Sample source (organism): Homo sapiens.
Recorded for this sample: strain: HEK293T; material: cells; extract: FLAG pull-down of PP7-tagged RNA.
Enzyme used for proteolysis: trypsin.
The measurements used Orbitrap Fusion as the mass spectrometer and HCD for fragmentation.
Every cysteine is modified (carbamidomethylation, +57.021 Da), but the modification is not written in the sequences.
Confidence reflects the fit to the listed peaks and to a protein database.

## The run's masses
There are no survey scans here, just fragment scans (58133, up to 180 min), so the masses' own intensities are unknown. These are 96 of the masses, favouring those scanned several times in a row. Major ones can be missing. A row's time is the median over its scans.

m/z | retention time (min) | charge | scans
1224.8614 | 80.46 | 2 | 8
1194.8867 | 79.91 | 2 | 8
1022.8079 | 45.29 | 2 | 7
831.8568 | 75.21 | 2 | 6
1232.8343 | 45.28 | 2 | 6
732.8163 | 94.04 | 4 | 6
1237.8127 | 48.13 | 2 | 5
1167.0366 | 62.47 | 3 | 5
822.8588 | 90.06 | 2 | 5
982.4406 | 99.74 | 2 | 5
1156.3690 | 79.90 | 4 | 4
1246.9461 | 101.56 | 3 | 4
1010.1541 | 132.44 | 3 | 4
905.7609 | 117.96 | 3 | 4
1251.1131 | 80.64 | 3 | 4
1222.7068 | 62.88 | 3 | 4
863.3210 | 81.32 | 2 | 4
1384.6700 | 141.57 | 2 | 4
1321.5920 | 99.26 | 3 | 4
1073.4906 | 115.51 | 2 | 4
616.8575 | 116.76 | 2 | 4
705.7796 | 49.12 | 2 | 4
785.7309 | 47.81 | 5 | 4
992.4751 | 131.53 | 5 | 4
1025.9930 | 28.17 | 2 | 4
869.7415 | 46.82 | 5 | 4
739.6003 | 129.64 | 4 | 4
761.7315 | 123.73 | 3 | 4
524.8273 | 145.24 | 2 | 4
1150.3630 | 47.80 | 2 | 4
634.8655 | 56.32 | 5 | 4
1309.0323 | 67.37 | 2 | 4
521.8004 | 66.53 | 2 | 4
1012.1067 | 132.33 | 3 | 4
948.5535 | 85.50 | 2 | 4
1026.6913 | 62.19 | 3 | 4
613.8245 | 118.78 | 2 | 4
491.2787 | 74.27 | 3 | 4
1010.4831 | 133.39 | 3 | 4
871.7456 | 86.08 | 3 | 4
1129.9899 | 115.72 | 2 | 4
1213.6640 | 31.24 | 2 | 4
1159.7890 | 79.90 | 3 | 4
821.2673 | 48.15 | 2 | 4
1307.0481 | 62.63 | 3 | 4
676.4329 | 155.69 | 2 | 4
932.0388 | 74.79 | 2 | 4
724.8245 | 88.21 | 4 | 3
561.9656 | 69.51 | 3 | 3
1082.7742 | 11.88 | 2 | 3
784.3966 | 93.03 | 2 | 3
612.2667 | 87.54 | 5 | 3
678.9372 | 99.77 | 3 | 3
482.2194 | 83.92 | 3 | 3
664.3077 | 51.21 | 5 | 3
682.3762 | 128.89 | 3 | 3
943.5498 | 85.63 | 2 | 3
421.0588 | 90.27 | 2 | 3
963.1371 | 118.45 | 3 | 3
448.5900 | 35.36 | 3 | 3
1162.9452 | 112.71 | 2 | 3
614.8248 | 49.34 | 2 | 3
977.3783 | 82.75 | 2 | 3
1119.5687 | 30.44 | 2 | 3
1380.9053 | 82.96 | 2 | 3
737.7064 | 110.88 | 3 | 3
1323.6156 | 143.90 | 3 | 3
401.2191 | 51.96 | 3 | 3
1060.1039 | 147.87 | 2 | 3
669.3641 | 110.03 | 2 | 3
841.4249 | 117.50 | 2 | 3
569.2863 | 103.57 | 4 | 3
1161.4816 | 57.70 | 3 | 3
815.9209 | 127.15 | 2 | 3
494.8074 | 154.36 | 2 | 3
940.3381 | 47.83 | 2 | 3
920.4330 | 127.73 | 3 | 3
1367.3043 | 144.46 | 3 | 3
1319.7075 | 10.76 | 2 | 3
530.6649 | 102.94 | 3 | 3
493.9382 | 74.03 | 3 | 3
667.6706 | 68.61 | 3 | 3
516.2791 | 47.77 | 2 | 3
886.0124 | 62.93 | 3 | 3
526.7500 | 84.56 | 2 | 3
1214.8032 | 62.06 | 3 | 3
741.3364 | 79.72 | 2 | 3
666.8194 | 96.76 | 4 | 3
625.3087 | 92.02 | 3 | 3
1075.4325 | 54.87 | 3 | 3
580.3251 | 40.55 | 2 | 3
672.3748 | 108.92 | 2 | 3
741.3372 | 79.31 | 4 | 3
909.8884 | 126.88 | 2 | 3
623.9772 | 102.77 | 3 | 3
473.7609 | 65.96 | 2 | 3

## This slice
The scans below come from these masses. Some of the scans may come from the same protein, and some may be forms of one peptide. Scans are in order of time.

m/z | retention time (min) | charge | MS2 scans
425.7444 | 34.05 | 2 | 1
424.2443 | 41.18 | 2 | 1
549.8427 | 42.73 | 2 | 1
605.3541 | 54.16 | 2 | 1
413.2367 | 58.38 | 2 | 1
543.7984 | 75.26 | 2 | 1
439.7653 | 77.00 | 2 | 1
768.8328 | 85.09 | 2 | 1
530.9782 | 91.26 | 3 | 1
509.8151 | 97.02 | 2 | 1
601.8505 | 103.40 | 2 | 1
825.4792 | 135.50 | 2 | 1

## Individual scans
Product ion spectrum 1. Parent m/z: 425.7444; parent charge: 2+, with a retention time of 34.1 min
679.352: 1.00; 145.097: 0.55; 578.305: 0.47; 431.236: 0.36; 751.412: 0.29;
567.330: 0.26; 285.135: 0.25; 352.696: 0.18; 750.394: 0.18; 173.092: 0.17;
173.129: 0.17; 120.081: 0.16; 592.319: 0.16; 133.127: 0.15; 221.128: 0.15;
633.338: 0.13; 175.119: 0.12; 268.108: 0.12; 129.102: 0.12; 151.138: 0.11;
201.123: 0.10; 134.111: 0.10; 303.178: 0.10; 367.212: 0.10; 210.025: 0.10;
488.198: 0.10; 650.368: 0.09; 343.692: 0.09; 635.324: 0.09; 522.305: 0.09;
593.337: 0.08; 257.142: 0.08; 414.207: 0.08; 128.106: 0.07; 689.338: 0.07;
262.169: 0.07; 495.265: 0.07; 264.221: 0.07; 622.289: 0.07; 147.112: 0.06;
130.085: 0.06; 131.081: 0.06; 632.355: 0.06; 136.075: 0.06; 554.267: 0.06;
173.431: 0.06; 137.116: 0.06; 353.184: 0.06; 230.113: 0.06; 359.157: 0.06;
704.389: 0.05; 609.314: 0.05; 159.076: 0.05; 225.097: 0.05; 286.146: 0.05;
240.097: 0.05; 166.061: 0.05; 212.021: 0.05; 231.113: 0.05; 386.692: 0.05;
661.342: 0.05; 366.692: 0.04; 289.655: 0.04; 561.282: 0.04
Match: VTQEEIK[+4.0251]
How sure: almost certain, 99%
Lower-ranked matches: none
Protein: Histone deacetylase complex subunit SAP18 (SAP18, O00422)
Identified fragments:
151.138 y1
264.221 y2
522.305 y4
650.368 y5
751.412 y6
201.123 b2
133.127 y1-H2O
134.111 y1-NH3
632.355 y5-H2O
633.338 y5-NH3
173.129 a2

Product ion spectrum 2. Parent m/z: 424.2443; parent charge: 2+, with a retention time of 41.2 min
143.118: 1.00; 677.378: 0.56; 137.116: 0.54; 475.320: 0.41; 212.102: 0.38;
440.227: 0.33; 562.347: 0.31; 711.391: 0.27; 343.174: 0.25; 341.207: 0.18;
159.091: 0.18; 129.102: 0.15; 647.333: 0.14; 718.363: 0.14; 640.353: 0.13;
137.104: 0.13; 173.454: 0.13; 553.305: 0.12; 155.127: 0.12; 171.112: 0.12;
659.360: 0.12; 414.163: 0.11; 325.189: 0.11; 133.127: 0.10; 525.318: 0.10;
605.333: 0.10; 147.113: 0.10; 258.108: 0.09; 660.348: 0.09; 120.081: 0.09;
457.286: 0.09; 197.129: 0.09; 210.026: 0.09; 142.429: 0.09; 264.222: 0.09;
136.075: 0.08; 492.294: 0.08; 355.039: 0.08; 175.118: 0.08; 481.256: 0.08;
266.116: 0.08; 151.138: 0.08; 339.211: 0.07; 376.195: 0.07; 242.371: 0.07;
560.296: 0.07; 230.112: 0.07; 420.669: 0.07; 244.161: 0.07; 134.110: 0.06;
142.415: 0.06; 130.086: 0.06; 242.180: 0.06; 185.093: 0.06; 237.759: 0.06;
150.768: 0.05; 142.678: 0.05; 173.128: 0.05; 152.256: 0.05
Match: AVDSPNIK[+4.0251]
How sure: almost certain, 99%
Lower-ranked matches: none
Protein: ATP-dependent RNA helicase DHX30 (DHX30, Q7L2E3)
Identified fragments:
151.138 y1
264.222 y2
475.320 y4
562.347 y5
677.378 y6
171.112 b2
133.127 y1-H2O
134.110 y1-NH3
659.360 y6-H2O
660.348 y6-NH3
143.118 a2
325.189 int PNI
414.163 int DSPN

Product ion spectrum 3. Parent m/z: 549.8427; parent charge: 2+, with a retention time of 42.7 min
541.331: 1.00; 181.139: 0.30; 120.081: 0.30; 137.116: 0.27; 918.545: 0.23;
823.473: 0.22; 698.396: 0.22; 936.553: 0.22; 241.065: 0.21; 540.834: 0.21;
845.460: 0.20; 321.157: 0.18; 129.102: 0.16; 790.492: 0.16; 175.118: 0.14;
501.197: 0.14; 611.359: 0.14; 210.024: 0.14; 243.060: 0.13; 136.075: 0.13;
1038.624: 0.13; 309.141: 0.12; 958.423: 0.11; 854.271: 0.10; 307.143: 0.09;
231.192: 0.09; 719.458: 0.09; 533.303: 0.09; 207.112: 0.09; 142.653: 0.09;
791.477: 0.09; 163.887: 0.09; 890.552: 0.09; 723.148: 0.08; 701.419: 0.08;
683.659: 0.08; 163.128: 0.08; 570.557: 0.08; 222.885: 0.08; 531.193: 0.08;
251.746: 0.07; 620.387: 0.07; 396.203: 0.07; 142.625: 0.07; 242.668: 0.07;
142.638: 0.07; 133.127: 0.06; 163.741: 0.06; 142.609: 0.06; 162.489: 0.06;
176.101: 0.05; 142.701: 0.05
Match: R[+6.0201]ISAVSVAQR[+6.0201]
How sure: almost certain, 99%
Lower-ranked matches: none
Protein: ATP-dependent RNA helicase DHX30 (DHX30, Q7L2E3)
Identified fragments:
181.139 y1
823.473 y8
936.553 y9
620.387 b6
719.458 b7
790.492 b8
918.545 b9
163.128 y1-H2O
890.552 a9
540.834 precursor-H2O^2
541.331 precursor-NH3^2

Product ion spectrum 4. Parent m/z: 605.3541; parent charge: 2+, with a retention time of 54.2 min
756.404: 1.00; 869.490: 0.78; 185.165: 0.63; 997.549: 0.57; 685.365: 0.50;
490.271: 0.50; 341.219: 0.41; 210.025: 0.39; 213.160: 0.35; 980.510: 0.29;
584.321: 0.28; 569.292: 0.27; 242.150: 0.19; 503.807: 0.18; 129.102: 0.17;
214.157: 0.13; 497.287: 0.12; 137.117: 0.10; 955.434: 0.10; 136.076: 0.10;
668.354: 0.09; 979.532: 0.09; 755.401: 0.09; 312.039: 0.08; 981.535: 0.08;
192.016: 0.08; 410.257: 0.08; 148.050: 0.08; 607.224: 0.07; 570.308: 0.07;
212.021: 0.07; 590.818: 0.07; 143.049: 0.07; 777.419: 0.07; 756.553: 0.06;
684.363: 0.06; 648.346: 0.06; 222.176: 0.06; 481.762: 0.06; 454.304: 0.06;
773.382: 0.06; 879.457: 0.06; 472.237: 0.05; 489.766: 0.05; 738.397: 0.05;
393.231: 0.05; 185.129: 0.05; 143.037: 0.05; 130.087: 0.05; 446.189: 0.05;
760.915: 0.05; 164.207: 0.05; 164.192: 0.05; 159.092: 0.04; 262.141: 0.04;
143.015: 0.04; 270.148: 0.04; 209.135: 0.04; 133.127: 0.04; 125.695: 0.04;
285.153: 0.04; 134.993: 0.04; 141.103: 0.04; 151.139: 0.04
Match: VIQIATSSSTAK[+4.0251]
How sure: almost certain, 99%
Lower-ranked matches: none
Protein: ATP-dependent RNA helicase DHX30 (DHX30, Q7L2E3)
Identified fragments:
151.139 y1
222.176 y2
410.257 y4
497.287 y5
584.321 y6
685.365 y7
756.404 y8
869.490 y9
997.549 y10
213.160 b2
341.219 b3
454.304 b4
133.127 y1-H2O
393.231 y4-NH3
738.397 y8-H2O
979.532 y10-H2O
490.271 y10-H2O^2
185.165 a2
185.129 int IA
214.157 int IQ-CO
242.150 int IQ

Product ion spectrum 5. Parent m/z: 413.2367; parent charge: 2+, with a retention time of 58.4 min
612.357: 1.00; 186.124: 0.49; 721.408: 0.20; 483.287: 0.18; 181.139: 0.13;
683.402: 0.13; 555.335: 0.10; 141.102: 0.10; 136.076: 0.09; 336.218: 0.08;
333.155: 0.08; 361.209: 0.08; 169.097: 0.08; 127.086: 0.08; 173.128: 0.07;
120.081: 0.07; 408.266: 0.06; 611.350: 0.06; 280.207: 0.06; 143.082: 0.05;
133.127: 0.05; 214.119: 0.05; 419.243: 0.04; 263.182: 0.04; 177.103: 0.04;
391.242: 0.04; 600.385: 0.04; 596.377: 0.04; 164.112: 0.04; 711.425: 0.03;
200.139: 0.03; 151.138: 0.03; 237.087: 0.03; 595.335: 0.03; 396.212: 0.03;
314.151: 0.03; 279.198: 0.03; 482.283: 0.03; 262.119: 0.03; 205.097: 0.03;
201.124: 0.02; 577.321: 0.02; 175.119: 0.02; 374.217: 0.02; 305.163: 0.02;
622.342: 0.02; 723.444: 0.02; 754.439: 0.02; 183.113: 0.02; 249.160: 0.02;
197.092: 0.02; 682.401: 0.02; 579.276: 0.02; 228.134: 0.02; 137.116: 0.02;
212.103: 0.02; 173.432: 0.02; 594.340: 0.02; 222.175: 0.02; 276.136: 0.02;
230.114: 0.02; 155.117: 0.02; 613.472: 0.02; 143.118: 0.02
Match: NVGFQVR[+6.0201]
How sure: almost certain, 99%
Lower-ranked matches: none
Protein: ATP-dependent RNA helicase DHX30 (DHX30, Q7L2E3)
Identified fragments:
181.139 y1
280.207 y2
408.266 y3
555.335 y4
612.357 y5
711.425 y6
214.119 b2
164.112 y1-NH3
263.182 y2-NH3
391.242 y3-NH3
595.335 y5-NH3
197.092 b2-NH3
186.124 a2
177.103 int GF-CO
200.139 int QV-CO
205.097 int GF
228.134 int QV
276.136 int FQ
333.155 int GFQ
120.081 imm F

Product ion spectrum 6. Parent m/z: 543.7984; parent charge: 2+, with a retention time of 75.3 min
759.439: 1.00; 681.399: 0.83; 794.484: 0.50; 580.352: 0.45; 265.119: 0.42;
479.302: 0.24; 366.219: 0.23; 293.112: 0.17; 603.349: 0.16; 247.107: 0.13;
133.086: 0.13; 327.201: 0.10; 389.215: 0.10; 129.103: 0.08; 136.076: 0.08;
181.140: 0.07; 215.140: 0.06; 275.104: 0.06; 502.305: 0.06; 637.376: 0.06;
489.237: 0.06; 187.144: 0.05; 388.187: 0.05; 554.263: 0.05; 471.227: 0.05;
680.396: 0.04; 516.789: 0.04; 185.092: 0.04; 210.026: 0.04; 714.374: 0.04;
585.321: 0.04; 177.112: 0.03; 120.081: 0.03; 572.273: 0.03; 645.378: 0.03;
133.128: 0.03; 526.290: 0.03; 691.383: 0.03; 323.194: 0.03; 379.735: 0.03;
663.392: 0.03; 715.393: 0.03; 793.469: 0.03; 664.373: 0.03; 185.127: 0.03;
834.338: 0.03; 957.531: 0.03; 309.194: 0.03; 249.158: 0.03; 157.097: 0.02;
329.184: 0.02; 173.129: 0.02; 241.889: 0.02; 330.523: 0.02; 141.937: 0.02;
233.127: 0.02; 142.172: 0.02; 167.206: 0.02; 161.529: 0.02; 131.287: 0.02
Match: EYLTTLGQR[+6.0201]
How sure: almost certain, 99%
Lower-ranked matches: none
Protein: ATP-dependent RNA helicase DHX30 (DHX30, Q7L2E3)
Identified fragments:
181.140 y1
309.194 y2
366.219 y3
479.302 y4
580.352 y5
681.399 y6
794.484 y7
957.531 y8
293.112 b2
663.392 y6-H2O
664.373 y6-NH3
275.104 b2-H2O
388.187 b3-H2O
489.237 b4-H2O
265.119 a2
187.144 int LT-CO
215.140 int LT
136.076 imm Y

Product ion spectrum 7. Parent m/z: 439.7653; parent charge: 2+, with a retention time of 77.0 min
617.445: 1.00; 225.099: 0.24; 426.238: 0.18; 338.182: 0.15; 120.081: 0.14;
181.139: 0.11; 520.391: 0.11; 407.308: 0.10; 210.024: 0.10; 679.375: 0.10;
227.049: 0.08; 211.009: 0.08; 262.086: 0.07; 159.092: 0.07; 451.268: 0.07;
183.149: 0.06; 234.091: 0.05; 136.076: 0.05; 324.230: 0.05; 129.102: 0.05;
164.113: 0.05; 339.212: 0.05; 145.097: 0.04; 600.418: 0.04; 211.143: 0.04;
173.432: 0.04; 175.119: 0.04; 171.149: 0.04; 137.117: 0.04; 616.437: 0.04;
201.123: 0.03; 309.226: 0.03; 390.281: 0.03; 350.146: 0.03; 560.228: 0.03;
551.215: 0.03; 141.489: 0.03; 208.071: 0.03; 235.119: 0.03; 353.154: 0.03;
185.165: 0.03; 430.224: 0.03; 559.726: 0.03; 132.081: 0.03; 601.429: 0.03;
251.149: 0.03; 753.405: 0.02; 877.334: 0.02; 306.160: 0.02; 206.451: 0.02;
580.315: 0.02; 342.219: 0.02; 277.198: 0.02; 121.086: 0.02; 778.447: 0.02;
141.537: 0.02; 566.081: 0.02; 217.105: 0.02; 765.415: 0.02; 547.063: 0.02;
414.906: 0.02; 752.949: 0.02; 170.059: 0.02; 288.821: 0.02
Match: TCPLLLR[+6.0201]
How sure: highly likely, 95%
Lower-ranked matches: none
Protein: Histone deacetylase complex subunit SAP18 (SAP18, O00422)
Identified fragments:
181.139 y1
407.308 y3
520.391 y4
617.445 y5
309.226 y5^2
262.086 b2
164.113 y1-NH3
277.198 y2-NH3
390.281 y3-NH3
600.418 y5-NH3
234.091 a2
324.230 int PLL

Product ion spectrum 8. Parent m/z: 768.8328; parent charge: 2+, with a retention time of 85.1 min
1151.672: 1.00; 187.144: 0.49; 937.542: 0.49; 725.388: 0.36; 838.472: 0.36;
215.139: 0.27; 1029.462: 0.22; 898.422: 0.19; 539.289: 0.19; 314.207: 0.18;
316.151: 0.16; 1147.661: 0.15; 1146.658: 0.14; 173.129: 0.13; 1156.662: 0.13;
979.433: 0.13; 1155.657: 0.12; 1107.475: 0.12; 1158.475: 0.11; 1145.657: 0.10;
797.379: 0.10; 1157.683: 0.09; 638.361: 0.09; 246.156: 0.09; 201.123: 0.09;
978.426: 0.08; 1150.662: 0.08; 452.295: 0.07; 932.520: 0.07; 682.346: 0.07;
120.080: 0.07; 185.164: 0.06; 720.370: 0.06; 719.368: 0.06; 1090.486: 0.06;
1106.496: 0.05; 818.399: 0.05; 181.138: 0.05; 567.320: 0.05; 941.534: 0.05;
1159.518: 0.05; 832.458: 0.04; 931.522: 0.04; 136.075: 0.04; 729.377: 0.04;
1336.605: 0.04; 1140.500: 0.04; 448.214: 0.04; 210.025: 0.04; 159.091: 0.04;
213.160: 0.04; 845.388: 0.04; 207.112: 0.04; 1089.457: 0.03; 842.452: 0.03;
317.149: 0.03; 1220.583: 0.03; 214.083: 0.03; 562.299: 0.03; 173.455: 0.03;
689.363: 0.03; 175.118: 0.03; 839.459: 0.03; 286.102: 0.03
Match: GSSFEMTDDDSAIR[+6.0201]
How sure: highly likely, 90%
Lower-ranked matches: none
Protein: ATP-dependent RNA helicase DHX30 (DHX30, Q7L2E3)
Identified fragments:
181.138 y1
452.295 y4
567.320 y5
682.346 y6
797.379 y7
898.422 y8
1029.462 y9
1140.500 y10-H2O
214.083 b3-H2O
120.080 imm F

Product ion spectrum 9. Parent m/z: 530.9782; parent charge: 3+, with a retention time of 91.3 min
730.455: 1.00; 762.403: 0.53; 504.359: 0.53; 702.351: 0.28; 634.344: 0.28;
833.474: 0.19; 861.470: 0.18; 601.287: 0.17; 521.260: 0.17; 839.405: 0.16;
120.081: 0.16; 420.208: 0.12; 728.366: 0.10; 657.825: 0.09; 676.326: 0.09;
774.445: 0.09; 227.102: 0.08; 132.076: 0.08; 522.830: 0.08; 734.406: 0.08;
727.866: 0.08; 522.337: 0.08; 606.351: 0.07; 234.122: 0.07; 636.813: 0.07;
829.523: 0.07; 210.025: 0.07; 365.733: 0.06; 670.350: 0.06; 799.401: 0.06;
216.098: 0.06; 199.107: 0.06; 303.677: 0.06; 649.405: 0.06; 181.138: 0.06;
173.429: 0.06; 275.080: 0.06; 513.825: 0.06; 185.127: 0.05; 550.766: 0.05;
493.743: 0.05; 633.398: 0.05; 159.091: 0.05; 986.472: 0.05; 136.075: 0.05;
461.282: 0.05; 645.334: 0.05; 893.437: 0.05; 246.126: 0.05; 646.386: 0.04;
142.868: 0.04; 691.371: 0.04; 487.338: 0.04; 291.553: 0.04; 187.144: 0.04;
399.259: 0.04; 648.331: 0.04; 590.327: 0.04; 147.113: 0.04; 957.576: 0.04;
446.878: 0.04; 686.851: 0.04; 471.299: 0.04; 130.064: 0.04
Match: R[+6.0201]PCTIQVPEPILR[+6.0201]
How sure: almost certain, 99%
Lower-ranked matches: none
Protein: ATP-dependent RNA helicase DHX30 (DHX30, Q7L2E3)
Identified fragments:
181.138 y1
504.359 y4
633.398 y5
730.455 y6
365.733 y6^2
829.523 y7
957.576 y8
420.208 b3
521.260 b4
634.344 b5
762.403 b6
861.470 b7
487.338 y4-NH3
606.351 a5
734.406 a6
833.474 a7
199.107 int PE-CO
227.102 int PE

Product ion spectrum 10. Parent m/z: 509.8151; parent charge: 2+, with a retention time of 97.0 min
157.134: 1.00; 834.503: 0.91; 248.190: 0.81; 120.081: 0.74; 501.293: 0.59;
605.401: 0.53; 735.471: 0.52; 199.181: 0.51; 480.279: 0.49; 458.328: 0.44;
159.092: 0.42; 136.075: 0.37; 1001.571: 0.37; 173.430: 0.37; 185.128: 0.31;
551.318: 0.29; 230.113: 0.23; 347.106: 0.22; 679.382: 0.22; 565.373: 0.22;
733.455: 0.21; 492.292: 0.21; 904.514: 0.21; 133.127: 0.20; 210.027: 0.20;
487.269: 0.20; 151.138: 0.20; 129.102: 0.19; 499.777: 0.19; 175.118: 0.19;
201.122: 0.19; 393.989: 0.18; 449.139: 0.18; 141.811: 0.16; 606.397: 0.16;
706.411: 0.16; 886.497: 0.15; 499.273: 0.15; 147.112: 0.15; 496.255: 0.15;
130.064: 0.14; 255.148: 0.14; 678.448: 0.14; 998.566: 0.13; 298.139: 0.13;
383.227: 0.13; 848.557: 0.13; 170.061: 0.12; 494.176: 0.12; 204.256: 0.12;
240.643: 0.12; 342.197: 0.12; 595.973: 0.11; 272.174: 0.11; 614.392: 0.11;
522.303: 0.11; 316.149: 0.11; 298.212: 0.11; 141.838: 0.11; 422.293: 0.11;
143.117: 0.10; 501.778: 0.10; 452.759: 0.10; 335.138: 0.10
Match: ALTQFPLPK[+4.0251]
How sure: almost certain, 99%
Lower-ranked matches: none
Protein: ATP-dependent RNA helicase DHX30 (DHX30, Q7L2E3)
Identified fragments:
151.138 y1
248.190 y2
458.328 y4
605.401 y5
733.455 y6
834.503 y7
185.128 b2
133.127 y1-H2O
157.134 a2
120.081 imm F

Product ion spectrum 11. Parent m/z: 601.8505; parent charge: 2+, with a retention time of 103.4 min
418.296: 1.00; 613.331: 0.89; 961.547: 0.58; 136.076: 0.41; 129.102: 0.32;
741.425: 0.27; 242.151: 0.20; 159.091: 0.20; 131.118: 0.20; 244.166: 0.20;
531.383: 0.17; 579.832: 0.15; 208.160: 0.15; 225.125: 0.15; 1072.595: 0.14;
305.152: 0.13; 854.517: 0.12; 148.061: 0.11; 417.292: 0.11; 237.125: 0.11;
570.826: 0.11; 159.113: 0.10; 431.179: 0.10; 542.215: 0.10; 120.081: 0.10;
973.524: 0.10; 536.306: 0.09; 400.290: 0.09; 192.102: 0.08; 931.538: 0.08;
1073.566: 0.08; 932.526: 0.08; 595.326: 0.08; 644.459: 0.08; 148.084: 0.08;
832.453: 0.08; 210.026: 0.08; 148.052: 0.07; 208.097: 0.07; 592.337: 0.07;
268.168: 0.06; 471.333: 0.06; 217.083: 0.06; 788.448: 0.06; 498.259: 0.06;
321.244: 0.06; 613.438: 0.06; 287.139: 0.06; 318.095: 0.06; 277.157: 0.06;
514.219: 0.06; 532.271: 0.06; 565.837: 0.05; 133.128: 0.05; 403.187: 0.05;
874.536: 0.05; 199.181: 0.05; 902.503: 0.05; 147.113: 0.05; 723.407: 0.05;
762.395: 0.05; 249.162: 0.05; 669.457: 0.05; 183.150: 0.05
Match: LQSDDILPLGK[+4.0251]
How sure: almost certain, 99%
Lower-ranked matches: none
Protein: ATP-dependent RNA helicase DHX30 (DHX30, Q7L2E3)
Identified fragments:
208.160 y2
321.244 y3
418.296 y4
531.383 y5
644.459 y6
961.547 y9
242.151 b2
133.128 y1-H2O
1072.595 y10-NH3
536.306 y10-H2O^2
225.125 b2-NH3
542.215 b5-NH3
268.168 int PLG
318.095 int SDD
431.179 int SDDI

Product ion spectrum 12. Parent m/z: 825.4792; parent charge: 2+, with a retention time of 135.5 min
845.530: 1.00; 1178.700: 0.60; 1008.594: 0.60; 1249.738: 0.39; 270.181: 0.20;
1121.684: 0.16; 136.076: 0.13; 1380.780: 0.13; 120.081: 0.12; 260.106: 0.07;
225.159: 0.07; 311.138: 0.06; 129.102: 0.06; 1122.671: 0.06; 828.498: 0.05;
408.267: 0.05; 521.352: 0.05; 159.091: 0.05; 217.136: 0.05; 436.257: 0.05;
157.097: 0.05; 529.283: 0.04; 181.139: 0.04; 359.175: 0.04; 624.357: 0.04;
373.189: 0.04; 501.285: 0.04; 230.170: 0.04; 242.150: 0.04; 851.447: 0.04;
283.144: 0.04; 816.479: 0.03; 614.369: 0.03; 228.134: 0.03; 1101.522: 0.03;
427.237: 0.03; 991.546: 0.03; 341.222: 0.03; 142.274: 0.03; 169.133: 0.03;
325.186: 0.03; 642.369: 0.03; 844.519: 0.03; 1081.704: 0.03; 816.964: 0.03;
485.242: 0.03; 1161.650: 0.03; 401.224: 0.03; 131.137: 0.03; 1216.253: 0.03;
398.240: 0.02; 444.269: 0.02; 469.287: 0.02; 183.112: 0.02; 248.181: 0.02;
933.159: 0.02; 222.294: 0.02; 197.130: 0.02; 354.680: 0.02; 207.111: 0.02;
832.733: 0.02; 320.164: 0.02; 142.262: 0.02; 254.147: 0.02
Match: GVLMAGLYPNLIQVR[+6.0201]
How sure: almost certain, 99%
Lower-ranked matches: none
Protein: ATP-dependent RNA helicase DHX30 (DHX30, Q7L2E3)
Identified fragments:
181.139 y1
408.267 y3
521.352 y4
845.530 y7
1008.594 y8
1121.684 y9
1178.700 y10
1249.738 y11
1380.780 y12
157.097 b2
270.181 b3
401.224 b4
529.283 b6
642.369 b7
828.498 y7-NH3
624.357 b7-H2O
129.102 a2
501.285 a6
614.369 a7
816.479 precursor-H2O^2
816.964 precursor-NH3^2
228.134 int NL
242.150 int IQ
260.106 int MAG
325.186 int PNL
341.222 int NLI
373.189 int LMAG
136.076 imm Y

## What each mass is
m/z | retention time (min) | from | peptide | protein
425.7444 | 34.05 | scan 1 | VTQEEIK[+4.0251] | SAP18
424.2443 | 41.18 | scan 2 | AVDSPNIK[+4.0251] | DHX30
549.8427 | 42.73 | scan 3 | R[+6.0201]ISAVSVAQR[+6.0201] | DHX30
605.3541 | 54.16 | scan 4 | VIQIATSSSTAK[+4.0251] | DHX30
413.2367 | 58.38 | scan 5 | NVGFQVR[+6.0201] | DHX30
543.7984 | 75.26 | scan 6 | EYLTTLGQR[+6.0201] | DHX30
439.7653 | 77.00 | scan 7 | TCPLLLR[+6.0201] | SAP18
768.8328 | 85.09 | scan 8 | GSSFEMTDDDSAIR[+6.0201] | DHX30
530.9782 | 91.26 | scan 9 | R[+6.0201]PCTIQVPEPILR[+6.0201] | DHX30
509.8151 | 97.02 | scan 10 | ALTQFPLPK[+4.0251] | DHX30
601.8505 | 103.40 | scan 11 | LQSDDILPLGK[+4.0251] | DHX30
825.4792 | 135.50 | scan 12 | GVLMAGLYPNLIQVR[+6.0201] | DHX30

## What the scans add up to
- Scans 1 and 7: 2 peptides of Histone deacetylase complex subunit SAP18 (SAP18, O00422). These scans cover residues 7-13 and 25-31 of its 153 residues.
- Scans 2, 3, 4, 5, 6, 8, 9, 10, 11 and 12: 10 peptides of ATP-dependent RNA helicase DHX30 (DHX30, Q7L2E3). These scans cover residues 224-246, 252-263, 344-356, 378-388, 493-502, 514-520, 839-846, 865-873 and 1017-1031 of its 1194 residues.